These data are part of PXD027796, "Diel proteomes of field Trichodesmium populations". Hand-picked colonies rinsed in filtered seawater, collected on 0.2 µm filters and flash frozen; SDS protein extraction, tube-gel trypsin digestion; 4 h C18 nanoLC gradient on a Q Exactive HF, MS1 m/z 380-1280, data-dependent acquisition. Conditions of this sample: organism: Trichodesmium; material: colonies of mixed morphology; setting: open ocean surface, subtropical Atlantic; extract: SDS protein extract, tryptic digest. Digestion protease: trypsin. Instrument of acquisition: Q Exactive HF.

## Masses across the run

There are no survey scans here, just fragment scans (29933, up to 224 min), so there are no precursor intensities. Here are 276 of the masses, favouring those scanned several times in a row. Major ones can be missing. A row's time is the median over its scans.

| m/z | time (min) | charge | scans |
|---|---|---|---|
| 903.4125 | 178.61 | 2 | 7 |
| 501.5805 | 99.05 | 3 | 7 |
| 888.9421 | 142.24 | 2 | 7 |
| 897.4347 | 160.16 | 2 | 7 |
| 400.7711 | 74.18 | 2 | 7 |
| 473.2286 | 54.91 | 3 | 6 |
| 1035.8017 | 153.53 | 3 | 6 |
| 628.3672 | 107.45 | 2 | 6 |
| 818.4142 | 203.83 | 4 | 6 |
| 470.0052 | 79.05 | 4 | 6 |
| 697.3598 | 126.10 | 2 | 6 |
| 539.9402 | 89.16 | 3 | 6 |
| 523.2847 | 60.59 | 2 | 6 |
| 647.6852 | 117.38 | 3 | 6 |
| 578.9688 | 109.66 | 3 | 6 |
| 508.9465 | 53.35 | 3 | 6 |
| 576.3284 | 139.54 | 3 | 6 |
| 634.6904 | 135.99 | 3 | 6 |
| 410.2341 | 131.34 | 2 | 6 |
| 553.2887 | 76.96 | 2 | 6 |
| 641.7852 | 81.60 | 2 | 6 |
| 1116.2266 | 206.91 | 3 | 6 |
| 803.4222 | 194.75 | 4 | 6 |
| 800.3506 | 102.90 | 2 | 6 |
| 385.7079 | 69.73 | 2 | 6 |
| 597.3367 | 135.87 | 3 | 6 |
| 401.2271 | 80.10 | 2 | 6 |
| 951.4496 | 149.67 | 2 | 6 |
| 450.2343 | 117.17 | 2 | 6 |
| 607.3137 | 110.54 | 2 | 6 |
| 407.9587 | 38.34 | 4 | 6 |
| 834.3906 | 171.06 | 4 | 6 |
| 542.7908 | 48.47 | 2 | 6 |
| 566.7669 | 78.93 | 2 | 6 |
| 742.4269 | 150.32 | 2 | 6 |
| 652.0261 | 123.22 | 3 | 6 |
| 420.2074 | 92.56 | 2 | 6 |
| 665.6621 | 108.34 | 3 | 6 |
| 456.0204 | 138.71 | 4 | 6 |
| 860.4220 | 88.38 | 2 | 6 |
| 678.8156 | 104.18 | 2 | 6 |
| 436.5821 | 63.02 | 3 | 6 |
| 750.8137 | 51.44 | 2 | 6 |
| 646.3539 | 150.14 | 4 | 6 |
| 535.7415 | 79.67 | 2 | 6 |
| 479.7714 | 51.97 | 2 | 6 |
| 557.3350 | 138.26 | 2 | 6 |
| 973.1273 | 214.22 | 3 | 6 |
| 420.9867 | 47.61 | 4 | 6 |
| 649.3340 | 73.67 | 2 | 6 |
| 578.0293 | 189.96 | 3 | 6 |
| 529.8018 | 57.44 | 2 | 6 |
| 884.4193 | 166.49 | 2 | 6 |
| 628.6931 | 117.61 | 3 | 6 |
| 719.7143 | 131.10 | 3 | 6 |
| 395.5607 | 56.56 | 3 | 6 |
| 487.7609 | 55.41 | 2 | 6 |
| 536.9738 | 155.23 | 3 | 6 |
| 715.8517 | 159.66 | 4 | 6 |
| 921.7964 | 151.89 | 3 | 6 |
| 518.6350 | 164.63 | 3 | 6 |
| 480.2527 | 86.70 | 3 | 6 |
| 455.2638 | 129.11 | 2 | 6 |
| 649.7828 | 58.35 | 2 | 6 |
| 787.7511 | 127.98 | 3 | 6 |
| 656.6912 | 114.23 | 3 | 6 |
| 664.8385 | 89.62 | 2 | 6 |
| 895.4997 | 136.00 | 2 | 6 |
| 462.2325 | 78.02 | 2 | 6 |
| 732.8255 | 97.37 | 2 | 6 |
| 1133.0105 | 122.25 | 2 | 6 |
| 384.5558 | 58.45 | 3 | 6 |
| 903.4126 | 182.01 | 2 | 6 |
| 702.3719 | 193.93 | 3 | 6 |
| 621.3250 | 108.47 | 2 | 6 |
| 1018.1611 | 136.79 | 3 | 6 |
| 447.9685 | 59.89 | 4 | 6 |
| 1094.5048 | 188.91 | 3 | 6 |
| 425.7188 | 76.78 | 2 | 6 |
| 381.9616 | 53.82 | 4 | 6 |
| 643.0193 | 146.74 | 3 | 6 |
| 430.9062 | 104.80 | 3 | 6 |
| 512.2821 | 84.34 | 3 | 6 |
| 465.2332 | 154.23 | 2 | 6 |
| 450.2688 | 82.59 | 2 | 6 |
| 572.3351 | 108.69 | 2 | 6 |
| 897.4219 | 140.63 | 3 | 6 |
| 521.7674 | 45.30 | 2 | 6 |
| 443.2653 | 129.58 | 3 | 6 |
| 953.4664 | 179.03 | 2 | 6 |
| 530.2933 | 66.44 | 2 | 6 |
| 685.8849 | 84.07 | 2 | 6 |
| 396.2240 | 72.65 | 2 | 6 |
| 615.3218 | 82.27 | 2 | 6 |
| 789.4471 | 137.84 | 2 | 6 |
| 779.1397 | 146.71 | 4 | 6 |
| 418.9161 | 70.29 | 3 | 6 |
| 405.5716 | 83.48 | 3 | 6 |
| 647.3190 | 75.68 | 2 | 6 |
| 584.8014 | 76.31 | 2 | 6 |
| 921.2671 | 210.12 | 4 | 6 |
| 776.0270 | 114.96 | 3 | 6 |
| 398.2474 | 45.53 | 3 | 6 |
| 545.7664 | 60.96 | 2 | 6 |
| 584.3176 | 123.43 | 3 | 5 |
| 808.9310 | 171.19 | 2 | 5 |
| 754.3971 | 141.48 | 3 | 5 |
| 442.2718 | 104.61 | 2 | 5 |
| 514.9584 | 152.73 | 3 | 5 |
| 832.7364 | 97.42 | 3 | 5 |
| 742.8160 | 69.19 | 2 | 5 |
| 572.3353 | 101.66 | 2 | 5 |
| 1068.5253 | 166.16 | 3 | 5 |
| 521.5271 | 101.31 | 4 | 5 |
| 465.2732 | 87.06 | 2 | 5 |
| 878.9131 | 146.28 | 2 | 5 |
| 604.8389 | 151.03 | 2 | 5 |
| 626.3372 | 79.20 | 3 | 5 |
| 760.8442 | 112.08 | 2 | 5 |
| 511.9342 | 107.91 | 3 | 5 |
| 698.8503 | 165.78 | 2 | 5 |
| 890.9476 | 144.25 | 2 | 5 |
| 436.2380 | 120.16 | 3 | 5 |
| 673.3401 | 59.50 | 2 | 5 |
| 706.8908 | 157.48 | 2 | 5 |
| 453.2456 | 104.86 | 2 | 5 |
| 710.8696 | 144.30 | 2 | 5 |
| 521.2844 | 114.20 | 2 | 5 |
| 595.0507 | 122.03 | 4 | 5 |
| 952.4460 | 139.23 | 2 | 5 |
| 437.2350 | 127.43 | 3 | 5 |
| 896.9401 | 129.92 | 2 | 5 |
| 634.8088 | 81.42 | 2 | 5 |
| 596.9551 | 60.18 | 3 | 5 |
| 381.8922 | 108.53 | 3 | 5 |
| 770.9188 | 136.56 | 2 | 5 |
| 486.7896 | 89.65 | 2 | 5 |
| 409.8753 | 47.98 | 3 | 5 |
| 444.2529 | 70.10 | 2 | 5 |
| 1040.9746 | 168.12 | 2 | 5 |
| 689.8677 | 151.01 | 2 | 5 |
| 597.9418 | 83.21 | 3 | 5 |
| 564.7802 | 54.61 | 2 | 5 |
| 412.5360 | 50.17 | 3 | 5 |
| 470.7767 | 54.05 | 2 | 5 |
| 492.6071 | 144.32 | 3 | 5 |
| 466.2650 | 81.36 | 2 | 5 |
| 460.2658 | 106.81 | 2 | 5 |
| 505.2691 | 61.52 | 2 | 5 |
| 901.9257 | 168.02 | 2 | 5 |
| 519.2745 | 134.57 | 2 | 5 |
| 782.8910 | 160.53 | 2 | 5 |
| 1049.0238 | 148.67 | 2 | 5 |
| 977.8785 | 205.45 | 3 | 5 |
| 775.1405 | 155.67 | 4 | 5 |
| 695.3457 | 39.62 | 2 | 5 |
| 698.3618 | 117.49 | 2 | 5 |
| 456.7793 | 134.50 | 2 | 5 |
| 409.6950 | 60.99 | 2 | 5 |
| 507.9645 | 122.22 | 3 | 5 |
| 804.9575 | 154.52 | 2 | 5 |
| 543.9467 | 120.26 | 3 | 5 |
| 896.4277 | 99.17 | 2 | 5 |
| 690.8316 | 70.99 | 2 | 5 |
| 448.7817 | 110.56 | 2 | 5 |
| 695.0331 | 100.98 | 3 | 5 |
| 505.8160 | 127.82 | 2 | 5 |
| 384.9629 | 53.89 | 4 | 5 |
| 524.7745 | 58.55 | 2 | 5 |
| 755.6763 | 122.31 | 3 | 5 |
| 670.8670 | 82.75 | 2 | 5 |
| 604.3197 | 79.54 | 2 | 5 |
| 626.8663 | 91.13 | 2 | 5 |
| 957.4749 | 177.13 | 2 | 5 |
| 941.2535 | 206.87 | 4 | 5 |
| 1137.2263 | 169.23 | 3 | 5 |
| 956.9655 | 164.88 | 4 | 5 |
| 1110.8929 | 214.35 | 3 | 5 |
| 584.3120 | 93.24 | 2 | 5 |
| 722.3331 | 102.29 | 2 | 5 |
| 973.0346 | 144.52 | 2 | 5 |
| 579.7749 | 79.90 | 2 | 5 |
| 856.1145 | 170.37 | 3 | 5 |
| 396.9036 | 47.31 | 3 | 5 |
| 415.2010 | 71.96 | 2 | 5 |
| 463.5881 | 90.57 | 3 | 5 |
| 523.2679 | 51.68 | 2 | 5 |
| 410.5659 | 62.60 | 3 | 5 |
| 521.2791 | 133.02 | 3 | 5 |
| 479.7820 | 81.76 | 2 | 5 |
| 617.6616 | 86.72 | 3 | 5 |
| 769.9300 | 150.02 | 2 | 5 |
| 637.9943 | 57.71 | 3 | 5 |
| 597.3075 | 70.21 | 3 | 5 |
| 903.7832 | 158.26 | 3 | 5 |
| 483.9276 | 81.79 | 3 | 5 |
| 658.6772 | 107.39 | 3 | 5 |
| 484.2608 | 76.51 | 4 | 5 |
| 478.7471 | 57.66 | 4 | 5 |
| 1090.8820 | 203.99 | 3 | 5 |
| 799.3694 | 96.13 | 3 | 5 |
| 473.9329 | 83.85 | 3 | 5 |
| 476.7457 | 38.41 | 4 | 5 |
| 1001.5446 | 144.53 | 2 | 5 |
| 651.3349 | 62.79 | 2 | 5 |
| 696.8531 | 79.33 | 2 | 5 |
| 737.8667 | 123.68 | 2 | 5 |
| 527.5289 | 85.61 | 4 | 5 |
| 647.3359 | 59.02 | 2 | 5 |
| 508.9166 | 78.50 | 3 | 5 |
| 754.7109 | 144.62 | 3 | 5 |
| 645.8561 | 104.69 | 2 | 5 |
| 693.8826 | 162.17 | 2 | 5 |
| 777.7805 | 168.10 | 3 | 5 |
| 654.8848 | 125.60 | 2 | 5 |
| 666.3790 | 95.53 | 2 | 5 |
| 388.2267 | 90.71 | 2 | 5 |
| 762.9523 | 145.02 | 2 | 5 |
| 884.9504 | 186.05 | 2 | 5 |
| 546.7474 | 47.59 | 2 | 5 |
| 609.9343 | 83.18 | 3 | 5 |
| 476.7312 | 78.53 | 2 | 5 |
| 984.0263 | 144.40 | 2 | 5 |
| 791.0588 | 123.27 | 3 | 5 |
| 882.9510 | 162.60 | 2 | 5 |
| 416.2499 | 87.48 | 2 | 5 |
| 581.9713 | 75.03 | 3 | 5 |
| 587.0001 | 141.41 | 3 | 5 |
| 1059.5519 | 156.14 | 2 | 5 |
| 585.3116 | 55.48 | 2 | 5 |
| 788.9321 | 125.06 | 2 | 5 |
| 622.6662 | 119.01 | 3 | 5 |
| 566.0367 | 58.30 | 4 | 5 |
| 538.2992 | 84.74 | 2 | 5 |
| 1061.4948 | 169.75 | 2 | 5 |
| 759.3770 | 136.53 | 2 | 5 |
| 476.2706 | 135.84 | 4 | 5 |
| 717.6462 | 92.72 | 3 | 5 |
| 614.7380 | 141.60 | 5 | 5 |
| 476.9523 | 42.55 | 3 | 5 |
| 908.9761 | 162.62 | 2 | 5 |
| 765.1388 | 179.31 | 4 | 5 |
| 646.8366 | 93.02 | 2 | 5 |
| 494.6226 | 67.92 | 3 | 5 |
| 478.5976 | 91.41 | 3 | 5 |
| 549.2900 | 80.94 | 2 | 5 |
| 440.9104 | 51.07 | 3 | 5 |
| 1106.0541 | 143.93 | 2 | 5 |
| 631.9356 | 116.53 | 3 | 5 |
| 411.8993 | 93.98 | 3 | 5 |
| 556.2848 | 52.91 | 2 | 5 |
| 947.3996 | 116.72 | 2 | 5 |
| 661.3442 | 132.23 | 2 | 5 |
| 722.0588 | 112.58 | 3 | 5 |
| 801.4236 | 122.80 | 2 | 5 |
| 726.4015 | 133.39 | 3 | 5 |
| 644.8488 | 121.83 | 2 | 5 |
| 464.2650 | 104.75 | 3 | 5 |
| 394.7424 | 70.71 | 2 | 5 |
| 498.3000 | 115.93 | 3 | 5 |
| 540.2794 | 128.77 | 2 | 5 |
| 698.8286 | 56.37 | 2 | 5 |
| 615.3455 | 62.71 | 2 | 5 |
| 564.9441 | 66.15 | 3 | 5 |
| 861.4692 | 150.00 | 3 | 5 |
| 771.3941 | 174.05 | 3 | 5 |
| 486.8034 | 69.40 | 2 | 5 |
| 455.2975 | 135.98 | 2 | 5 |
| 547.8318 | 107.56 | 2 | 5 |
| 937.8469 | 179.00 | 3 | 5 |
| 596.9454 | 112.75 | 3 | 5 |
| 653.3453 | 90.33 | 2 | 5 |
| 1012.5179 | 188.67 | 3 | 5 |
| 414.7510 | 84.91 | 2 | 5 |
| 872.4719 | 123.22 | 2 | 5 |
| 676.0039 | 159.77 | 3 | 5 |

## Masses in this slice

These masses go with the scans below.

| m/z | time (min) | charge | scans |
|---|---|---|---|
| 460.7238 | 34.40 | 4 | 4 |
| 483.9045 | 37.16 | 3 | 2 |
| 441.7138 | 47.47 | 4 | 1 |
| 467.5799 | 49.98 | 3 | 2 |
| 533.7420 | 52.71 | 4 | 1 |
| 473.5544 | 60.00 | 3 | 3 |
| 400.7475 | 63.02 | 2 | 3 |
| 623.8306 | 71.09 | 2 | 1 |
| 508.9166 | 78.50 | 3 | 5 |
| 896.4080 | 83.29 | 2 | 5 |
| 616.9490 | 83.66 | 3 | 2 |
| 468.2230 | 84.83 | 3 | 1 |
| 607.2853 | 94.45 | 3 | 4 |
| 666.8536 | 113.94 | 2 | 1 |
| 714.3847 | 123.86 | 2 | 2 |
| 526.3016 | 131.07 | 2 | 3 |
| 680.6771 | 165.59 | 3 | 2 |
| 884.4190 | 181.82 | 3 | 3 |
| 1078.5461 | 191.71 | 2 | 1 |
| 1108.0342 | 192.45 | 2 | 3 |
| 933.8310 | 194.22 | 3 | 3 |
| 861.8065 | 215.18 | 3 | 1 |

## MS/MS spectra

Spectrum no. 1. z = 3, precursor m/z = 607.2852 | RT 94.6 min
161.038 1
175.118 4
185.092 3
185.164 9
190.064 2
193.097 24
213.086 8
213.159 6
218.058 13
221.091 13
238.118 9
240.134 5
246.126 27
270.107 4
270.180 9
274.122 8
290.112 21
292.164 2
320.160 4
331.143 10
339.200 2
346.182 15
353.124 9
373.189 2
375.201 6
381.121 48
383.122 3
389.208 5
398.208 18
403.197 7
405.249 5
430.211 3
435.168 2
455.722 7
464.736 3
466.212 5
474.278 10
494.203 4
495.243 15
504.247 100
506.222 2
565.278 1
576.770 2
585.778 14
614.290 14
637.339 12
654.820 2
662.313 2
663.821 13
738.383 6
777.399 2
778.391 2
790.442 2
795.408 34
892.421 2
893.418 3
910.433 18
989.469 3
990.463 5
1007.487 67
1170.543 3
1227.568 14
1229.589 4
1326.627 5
Proposed sequence: none found

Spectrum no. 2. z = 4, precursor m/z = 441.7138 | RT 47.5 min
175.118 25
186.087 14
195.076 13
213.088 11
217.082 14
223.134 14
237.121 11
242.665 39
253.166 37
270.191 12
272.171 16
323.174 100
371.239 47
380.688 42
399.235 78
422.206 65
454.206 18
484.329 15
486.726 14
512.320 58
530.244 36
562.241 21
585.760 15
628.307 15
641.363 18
Proposed sequence: IRELESEM(ox)DAENRR
Est. probability: 99%
Fragment ions:
m/z 175.12: y1
m/z 217.08: int(ES)
m/z 223.13: y3^2+
m/z 253.17: b2-NH3
m/z 270.19: b2
m/z 323.17: y5^2+
m/z 371.24: a3
m/z 380.69: y6^2+
m/z 399.24: b3
m/z 422.21: y7-CH4SO^2+
m/z 454.21: y7^2+
m/z 512.32: b4
m/z 530.24: y9-CH4SO^2+
m/z 562.24: y9^2+
m/z 628.31: y5-NH3
m/z 641.36: b5

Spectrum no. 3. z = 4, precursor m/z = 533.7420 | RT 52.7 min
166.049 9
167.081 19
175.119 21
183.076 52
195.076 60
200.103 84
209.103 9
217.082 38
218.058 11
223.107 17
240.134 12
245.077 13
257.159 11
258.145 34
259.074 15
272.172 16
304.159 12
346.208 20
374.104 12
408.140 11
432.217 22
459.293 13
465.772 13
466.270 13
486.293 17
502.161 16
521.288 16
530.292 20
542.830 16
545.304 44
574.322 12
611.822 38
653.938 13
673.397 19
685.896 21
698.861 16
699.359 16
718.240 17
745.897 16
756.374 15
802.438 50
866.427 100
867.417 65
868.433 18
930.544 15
Proposed sequence: unknown

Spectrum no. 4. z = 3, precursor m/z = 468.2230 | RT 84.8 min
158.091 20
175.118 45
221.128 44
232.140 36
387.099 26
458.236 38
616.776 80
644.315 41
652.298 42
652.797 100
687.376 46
Proposed sequence: VAGMERDWPEGR
Est. probability: 99%
Fragment ions:
m/z 158.09: y1-NH3
m/z 175.12: y1
m/z 232.14: y2
m/z 458.24: y4
m/z 616.78: y10^2+
m/z 644.32: b6
m/z 652.30: y11^2+

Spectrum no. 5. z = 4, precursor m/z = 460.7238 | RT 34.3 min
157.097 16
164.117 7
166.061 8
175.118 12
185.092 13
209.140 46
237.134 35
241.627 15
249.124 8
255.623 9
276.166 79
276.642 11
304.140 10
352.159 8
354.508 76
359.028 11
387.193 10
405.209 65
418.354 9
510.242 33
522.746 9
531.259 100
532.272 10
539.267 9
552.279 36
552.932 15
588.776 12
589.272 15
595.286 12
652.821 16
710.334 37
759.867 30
Proposed sequence: SPHVDKDSREHFETR
Est. probability: 99%
Fragment ions:
m/z 157.10: a2
m/z 175.12: y1
m/z 185.09: b2
m/z 209.14: int(HV-CO)
m/z 237.13: int(HV)
m/z 276.17: y2
m/z 276.64: y4^2+
m/z 304.14: b3-H2O
m/z 352.16: int(HVD)
m/z 354.51: y8^3+
m/z 405.21: y3
m/z 510.24: int(SREH)
m/z 522.75: y8-NH3^2+
m/z 531.26: y8^2+
m/z 552.28: y4
m/z 588.78: y9^2+
m/z 589.27: y9^2+ 13C
m/z 652.82: y10^2+
m/z 710.33: y11^2+
m/z 759.87: y12^2+

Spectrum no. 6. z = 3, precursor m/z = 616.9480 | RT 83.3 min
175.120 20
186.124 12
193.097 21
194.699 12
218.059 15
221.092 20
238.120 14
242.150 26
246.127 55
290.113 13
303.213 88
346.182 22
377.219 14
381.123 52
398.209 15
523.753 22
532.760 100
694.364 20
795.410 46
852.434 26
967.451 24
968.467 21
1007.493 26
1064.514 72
Proposed sequence: YGC(cam)IAGYPDGTYK(cam)GNR
Est. probability: 65%
Lower-ranked matches: YGC(cam)IAGYPD(cam)GTYKGNR (10%); something else (25%)
Fragment ions (top candidate):
m/z 175.12: y1
m/z 193.10: a2
m/z 218.06: int(GC(cam))
m/z 221.09: b2
m/z 242.15: int(IAG)
m/z 346.18: y3
m/z 381.12: b3
m/z 398.21: y6^2+
m/z 523.75: y9-H2O^2+
m/z 532.76: y9^2+
m/z 694.36: y5
m/z 795.41: y6
m/z 852.43: y7
m/z 967.45: y8
m/z 1064.51: y9

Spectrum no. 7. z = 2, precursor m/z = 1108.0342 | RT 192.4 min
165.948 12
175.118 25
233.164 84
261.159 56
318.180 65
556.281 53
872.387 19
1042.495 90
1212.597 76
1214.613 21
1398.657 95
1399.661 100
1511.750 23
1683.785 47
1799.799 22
Proposed sequence: FLGVDGDLGEGLGLSNDFAYR
Est. probability: 99%
Fragment ions:
m/z 175.12: y1
m/z 233.16: a2
m/z 261.16: b2
m/z 318.18: b3
m/z 556.28: y4
m/z 872.39: y7
m/z 1042.50: y9
m/z 1212.60: y11
m/z 1398.66: y13
m/z 1399.66: y13 13C
m/z 1511.75: y14
m/z 1683.79: y16

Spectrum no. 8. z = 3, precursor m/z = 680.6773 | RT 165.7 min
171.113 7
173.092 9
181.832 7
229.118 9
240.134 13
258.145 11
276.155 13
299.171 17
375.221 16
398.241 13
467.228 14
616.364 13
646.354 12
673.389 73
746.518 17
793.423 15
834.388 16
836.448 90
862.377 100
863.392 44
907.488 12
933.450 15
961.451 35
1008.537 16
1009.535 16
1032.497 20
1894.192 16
Proposed sequence: FGDRWAEVATAYGLQVEK
Est. probability: 99%
Fragment ions:
m/z 171.11: int(VA)
m/z 173.09: int(AT)
m/z 229.12: int(EV)
m/z 258.15: y2-H2O
m/z 276.16: y2
m/z 299.17: int(GLQ)
m/z 375.22: y3
m/z 398.24: int(GLQV)
m/z 616.36: y5
m/z 673.39: y6
m/z 834.39: a7
m/z 836.45: y7
m/z 862.38: b7
m/z 907.49: y8
m/z 933.45: a8
m/z 961.45: b8
m/z 1008.54: y9
m/z 1009.54: y9 13C
m/z 1032.50: b9

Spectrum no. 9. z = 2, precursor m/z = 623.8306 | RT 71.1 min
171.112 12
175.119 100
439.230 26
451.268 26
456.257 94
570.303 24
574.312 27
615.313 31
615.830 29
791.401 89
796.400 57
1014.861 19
Proposed sequence: RALDNPEYIR
Est. probability: 90%
Fragment ions:
m/z 175.12: y1
m/z 439.23: b4-NH3
m/z 451.27: y3
m/z 456.26: b4
m/z 570.30: b5
m/z 615.31: precursor-NH3^2+
m/z 791.40: y6
m/z 796.40: b7

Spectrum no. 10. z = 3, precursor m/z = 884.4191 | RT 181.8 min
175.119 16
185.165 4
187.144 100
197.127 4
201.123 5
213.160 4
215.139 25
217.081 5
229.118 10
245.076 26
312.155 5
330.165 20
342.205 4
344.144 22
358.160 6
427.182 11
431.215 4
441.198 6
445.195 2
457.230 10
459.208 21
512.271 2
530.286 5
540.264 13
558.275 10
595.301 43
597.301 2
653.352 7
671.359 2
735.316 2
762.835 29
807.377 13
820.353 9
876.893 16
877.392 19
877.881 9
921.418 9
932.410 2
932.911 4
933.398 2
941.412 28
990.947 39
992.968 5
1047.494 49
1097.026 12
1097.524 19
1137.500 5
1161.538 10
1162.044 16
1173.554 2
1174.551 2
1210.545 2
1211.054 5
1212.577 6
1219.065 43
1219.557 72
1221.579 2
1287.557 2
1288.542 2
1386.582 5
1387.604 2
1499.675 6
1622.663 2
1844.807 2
Proposed sequence: TIDEVLVEIDAC(cam)RSENPDC(cam)FIR
Est. probability: 99%
Fragment ions:
m/z 175.12: y1
m/z 185.17: int(VL-CO)
m/z 187.14: a2
m/z 197.13: b2-H2O
m/z 201.12: int(ID-CO)
m/z 213.16: int(VL)
m/z 215.14: b2
m/z 217.08: int(SE)
m/z 229.12: int(ID)
m/z 245.08: int(DE)
m/z 312.16: b3-H2O
m/z 330.17: b3
m/z 344.14: int(DEV)
m/z 358.16: int(IDE)
m/z 431.22: a4
m/z 441.20: b4-H2O
m/z 457.23: int(IDEV)
m/z 459.21: b4
m/z 540.26: b5-H2O
m/z 558.28: b5
m/z 595.30: y4
m/z 653.35: b6-H2O
m/z 671.36: b6
m/z 762.84: y12^2+
m/z 807.38: y6
m/z 820.35: y13^2+
m/z 876.89: y14^2+
m/z 877.39: y14^2+ 13C
m/z 921.42: y7
m/z 932.41: y15-H2O^2+
m/z 932.91: y15-H2O^2+ 13C
m/z 941.41: y15^2+
m/z 990.95: y16^2+
m/z 1047.49: y17^2+
m/z 1097.03: y18^2+
m/z 1097.52: y18^2+ 13C
m/z 1137.50: y9
m/z 1161.54: y19^2+
m/z 1162.04: y19^2+ 13C
m/z 1210.55: y20-NH3^2+
m/z 1211.05: y20-NH3^2+ 13C
m/z 1219.07: y20^2+
m/z 1219.56: y20^2+ 13C
m/z 1622.66: y13-NH3

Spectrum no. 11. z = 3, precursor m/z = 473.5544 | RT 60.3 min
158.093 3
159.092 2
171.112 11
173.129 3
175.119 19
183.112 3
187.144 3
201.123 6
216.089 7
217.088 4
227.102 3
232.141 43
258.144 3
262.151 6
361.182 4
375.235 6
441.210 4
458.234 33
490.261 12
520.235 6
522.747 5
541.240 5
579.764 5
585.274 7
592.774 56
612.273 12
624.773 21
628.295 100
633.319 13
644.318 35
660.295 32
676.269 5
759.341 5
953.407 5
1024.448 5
Compared with scan 4, the neutral mass is about 15.99 Da heavier. Recurring here: scan 4's y1, y2 and y4. Shifted by that mass, divided by the ion's charge: scan 4's y10^2+ to 624.77, y11^2+ to 660.30.
Proposed sequence: VAGM(ox)ERDWPEGR
Est. probability: 99%
Fragment ions:
m/z 158.09: y1-NH3
m/z 159.09: Imm-W
m/z 171.11: b2
m/z 175.12: y1
m/z 227.10: int(PE)
m/z 232.14: y2
m/z 361.18: y3
m/z 441.21: y4-NH3
m/z 458.23: y4
m/z 522.75: y8^2+
m/z 592.77: y10-CH4SO^2+
m/z 624.77: y10^2+
m/z 628.30: y11-CH4SO^2+
m/z 644.32: y5
m/z 660.30: y11^2+
m/z 759.34: y6

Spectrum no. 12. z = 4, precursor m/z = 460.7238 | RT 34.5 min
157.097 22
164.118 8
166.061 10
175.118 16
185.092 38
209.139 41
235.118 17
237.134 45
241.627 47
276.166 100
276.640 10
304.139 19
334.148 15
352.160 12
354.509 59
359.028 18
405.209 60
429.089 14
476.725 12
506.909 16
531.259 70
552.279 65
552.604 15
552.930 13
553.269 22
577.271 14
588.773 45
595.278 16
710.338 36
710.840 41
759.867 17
The same precursor as scan 5 and at about the same time. Shared peaks include that scan's y3, y4, y4^2+, y8^2+, y8^3+, y9^2+, y11^2+ and y12^2+.
Proposed sequence: SPHVDKDSREHFETR
Est. probability: 99%
Fragment ions:
m/z 157.10: a2
m/z 175.12: y1
m/z 185.09: b2
m/z 209.14: int(HV-CO)
m/z 235.12: int(PH)
m/z 237.13: int(HV)
m/z 276.17: y2
m/z 276.64: y4^2+
m/z 304.14: b3-H2O
m/z 352.16: int(HVD)
m/z 354.51: y8^3+
m/z 405.21: y3
m/z 506.91: y12^3+
m/z 531.26: y8^2+
m/z 552.28: y4
m/z 552.60: y13^3+
m/z 588.77: y9^2+
m/z 710.34: y11^2+
m/z 710.84: y11^2+ 13C
m/z 759.87: y12^2+

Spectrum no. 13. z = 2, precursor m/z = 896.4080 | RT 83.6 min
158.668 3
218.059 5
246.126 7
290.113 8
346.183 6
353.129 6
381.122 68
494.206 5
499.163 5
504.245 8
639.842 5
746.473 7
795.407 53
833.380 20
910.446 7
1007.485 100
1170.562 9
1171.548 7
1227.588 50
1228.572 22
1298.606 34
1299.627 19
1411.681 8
Proposed sequence: YGC(cam)IAGYPDGTYKGNR
Est. probability: 99%
Fragment ions:
m/z 218.06: int(GC(cam))
m/z 346.18: y3
m/z 353.13: a3
m/z 381.12: b3
m/z 494.21: b4
m/z 504.25: y9^2+
m/z 795.41: y7
m/z 910.45: y8
m/z 1007.49: y9
m/z 1170.56: y10
m/z 1227.59: y11
m/z 1298.61: y12
m/z 1411.68: y13

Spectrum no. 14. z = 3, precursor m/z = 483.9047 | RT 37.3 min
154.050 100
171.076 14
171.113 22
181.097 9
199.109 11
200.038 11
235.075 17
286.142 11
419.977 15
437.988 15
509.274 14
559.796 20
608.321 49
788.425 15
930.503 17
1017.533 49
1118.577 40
Proposed sequence: SM(ox)PTSAAADRVAEK
Est. probability: 90%
Fragment ions:
m/z 171.08: b2-CH4SO
m/z 171.11: int(VA)
m/z 181.10: int(PT-H2O)
m/z 199.11: int(PT)
m/z 235.08: b2
m/z 286.14: int(PTS)
m/z 509.27: y10^2+
m/z 559.80: y11^2+
m/z 608.32: y12^2+
m/z 788.43: y7
m/z 930.50: y9
m/z 1017.53: y10
m/z 1118.58: y11

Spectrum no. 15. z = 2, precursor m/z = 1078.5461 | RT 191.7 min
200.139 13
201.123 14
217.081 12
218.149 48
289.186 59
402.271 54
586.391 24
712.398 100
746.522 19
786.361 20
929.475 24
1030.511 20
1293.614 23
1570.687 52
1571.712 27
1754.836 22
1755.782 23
Proposed sequence: unidentified

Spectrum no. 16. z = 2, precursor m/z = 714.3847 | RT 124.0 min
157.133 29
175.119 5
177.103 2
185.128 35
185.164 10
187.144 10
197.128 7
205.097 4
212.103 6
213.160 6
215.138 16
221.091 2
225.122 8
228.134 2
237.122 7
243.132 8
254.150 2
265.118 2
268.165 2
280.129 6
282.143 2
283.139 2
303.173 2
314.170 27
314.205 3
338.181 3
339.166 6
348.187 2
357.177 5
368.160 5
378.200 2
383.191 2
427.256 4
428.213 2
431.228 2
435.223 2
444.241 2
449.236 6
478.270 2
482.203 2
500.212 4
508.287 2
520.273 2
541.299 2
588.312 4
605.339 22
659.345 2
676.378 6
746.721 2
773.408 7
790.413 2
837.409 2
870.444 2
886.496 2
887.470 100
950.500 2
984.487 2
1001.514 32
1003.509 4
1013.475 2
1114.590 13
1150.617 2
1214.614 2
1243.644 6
Proposed sequence: AIELNPNAPGLYR
Est. probability: 99%
Fragment ions:
m/z 157.13: a2
m/z 175.12: y1
m/z 185.13: b2
m/z 212.10: int(NP)
m/z 215.14: int(IE-CO)
m/z 225.12: int(IE-H2O)
m/z 228.13: int(LN)
m/z 243.13: int(IE)
m/z 268.17: int(PGL)
m/z 283.14: int(PNA)
m/z 314.17: b3
m/z 338.18: y2
m/z 339.17: int(ELN-H2O)
m/z 357.18: int(ELN)
m/z 427.26: b4
m/z 431.23: int(PGLY)
m/z 444.24: y8^2+
m/z 508.29: y4
m/z 541.30: b5
m/z 588.31: y5-NH3
m/z 605.34: y5
m/z 659.35: y6-NH3
m/z 676.38: y6
m/z 790.41: y7
m/z 870.44: y8-NH3
m/z 887.47: y8
m/z 984.49: y9-NH3
m/z 1001.51: y9
m/z 1114.59: y10
m/z 1243.64: y11

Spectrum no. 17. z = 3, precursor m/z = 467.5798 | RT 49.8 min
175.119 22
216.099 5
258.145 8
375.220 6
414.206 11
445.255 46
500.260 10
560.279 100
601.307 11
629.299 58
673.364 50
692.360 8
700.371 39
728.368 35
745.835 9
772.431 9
Proposed sequence: GRAESQVLDAQAR
Est. probability: 99%
Fragment ions:
m/z 175.12: y1
m/z 216.10: int(SQ)
m/z 414.21: b4
m/z 445.26: y4
m/z 560.28: y5
m/z 601.31: a6
m/z 629.30: b6
m/z 673.36: y6
m/z 700.37: a7
m/z 728.37: b7
m/z 772.43: y7

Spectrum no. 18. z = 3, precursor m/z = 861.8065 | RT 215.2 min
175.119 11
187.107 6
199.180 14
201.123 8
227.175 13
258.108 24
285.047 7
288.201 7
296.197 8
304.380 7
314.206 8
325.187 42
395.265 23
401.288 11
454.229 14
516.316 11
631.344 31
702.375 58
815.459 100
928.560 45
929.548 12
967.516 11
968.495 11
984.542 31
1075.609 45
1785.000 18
Proposed sequence: LLSVINDQTPVQEAFIIADDILR
Est. probability: 99%
Fragment ions:
m/z 175.12: y1
m/z 187.11: int(SV)
m/z 199.18: a2
m/z 201.12: int(LS)
m/z 227.18: b2
m/z 258.11: int(QE)
m/z 288.20: y2
m/z 296.20: b3-H2O
m/z 314.21: b3
m/z 325.19: int(PVQ)
m/z 395.27: b4-H2O
m/z 401.29: y3
m/z 454.23: int(PVQE)
m/z 516.32: y4
m/z 631.34: y5
m/z 702.38: y6
m/z 815.46: y7
m/z 928.56: y8
m/z 967.52: b9-NH3
m/z 984.54: b9
m/z 1075.61: y9

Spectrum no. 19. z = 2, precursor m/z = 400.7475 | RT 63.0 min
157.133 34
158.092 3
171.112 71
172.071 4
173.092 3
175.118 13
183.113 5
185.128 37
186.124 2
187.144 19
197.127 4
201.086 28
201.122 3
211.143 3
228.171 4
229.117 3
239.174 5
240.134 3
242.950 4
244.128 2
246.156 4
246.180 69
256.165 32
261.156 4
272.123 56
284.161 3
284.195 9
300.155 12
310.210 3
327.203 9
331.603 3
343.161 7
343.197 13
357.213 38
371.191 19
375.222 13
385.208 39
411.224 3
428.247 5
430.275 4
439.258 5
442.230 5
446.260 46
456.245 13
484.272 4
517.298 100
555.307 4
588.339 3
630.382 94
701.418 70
Proposed sequence: (cam)-ILAEAVK
Est. probability: 85%
Lower-ranked matches: VIAAAEVK (5%)
Fragment ions (top candidate):
m/z 157.13: int(LA-CO)
m/z 171.11: b1
m/z 173.09: int(AE-CO)
m/z 185.13: int(LA)
m/z 201.09: int(AE)
m/z 228.17: y2-H2O
m/z 246.18: y2
m/z 272.12: int(AEA)
m/z 284.20: b2
m/z 300.16: int(EAV)
m/z 371.19: int(AEAV)
m/z 385.21: int(LAEA)
m/z 428.25: y4-H2O
m/z 446.26: y4
m/z 484.27: b4
m/z 517.30: y5
m/z 555.31: b5
m/z 630.38: y6

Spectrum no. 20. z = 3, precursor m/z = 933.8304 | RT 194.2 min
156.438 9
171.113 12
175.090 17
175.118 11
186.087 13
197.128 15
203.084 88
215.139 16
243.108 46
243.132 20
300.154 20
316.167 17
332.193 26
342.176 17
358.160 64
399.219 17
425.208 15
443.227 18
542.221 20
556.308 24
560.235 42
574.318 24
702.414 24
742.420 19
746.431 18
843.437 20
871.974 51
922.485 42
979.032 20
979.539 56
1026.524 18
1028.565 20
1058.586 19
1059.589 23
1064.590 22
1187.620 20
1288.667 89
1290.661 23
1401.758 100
Proposed sequence: AMLEDIAVLTGGQVITEDAGLKLENAK
Est. probability: 99%
Fragment ions:
m/z 171.11: int(AV)
m/z 175.09: a2
m/z 186.09: int(GQ)
m/z 197.13: int(LT-H2O)
m/z 203.08: b2
m/z 215.14: int(LT)
m/z 243.11: int(GGQ)
m/z 243.13: int(LE)
m/z 300.15: int(DIA)
m/z 316.17: b3
m/z 332.19: y3
m/z 342.18: int(GGQV)
m/z 358.16: int(LED)
m/z 443.23: y4-H2O
m/z 542.22: b5-H2O
m/z 556.31: y5-H2O
m/z 560.24: b5
m/z 574.32: y5
m/z 702.41: y6
m/z 843.44: b8
m/z 871.97: y17^2+
m/z 922.49: y18^2+
m/z 979.03: y19^2+
m/z 1028.57: y20^2+
m/z 1058.59: y10
m/z 1059.59: y10 13C
m/z 1187.62: y11
m/z 1288.67: y12
m/z 1401.76: y13

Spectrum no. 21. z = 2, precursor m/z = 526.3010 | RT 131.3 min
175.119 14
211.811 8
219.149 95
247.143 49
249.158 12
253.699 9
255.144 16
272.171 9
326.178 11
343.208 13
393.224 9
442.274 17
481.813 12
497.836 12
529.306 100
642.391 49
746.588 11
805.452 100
Proposed sequence: VFYLSVAPR
Est. probability: 99%
Fragment ions:
m/z 175.12: y1
m/z 219.15: a2
m/z 247.14: b2
m/z 255.14: y2-NH3
m/z 272.17: y2
m/z 326.18: y3-NH3
m/z 343.21: y3
m/z 442.27: y4
m/z 529.31: y5
m/z 642.39: y6
m/z 805.45: y7

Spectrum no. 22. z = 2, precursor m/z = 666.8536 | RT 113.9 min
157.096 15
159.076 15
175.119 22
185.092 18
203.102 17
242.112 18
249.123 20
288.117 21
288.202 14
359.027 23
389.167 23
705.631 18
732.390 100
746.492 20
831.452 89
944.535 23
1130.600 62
Proposed sequence: TTGEIVSVEEIR
Est. probability: 99%
Fragment ions:
m/z 159.08: int(TG)
m/z 175.12: y1
m/z 185.09: b2-H2O
m/z 203.10: b2
m/z 242.11: b3-H2O
m/z 288.12: int(TGE)
m/z 288.20: y2
m/z 389.17: b4
m/z 732.39: y6
m/z 831.45: y7
m/z 944.54: y8
m/z 1130.60: y10

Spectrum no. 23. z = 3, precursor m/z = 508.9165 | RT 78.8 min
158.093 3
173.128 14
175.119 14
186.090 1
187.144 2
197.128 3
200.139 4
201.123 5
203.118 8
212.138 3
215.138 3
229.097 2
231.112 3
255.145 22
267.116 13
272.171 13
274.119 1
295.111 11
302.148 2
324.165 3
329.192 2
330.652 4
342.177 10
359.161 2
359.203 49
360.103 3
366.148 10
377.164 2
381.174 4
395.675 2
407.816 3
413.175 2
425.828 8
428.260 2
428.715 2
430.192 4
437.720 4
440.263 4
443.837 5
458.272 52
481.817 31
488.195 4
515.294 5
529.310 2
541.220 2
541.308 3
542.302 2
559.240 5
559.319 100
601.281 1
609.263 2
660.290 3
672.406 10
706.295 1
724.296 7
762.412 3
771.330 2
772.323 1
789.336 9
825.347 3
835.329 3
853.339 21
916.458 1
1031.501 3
Proposed sequence: M(ox)FAKDN(deam)EITVSPR
Est. probability: 99%
Fragment ions:
m/z 158.09: y1-NH3
m/z 173.13: int(TV-CO)
m/z 175.12: y1
m/z 187.14: int(IT-CO)
m/z 197.13: int(IT-H2O)
m/z 200.14: int(AK)
m/z 201.12: int(TV)
m/z 215.14: int(IT)
m/z 231.11: b2-CH4SO
m/z 255.15: y2-NH3
m/z 267.12: a2
m/z 272.17: y2
m/z 295.11: b2
m/z 302.15: b3-CH4SO
m/z 342.18: y3-NH3
m/z 359.20: y3
m/z 360.10: int(DN(deam)E)
m/z 366.15: b3
m/z 430.19: int(AKDN(deam))
m/z 440.26: y4-H2O
m/z 458.27: y4
m/z 488.20: int(KDN(deam)E)
m/z 541.31: y5-H2O
m/z 559.32: y5
m/z 672.41: y6
m/z 724.30: b6
m/z 789.34: b7-CH4SO
m/z 825.35: a7
m/z 835.33: b7-H2O
m/z 853.34: b7
m/z 1031.50: y9

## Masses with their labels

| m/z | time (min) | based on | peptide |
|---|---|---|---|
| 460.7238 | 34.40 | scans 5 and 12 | SPHVDKDSREHFETR |
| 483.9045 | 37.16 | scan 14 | SM(ox)PTSAAADRVAEK |
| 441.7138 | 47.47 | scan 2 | IRELESEM(ox)DAENRR |
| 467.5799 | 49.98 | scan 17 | GRAESQVLDAQAR |
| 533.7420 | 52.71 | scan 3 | no label |
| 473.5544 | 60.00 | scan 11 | VAGM(ox)ERDWPEGR |
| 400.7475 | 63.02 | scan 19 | (cam)-ILAEAVK |
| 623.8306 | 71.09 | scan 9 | RALDNPEYIR |
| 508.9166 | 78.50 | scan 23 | M(ox)FAKDN(deam)EITVSPR |
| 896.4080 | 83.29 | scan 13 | YGC(cam)IAGYPDGTYKGNR |
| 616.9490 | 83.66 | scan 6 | YGC(cam)IAGYPDGTYK(cam)GNR (uncertain) |
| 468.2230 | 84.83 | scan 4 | VAGMERDWPEGR |
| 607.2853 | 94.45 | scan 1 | no label |
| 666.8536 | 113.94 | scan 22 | TTGEIVSVEEIR |
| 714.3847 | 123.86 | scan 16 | AIELNPNAPGLYR |
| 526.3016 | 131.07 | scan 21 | VFYLSVAPR |
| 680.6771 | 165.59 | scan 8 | FGDRWAEVATAYGLQVEK |
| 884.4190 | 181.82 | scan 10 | TIDEVLVEIDAC(cam)RSENPDC(cam)FIR |
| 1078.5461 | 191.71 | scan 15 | no label |
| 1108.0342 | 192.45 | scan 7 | FLGVDGDLGEGLGLSNDFAYR |
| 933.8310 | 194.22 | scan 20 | AMLEDIAVLTGGQVITEDAGLKLENAK |
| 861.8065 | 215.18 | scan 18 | LLSVINDQTPVQEAFIIADDILR |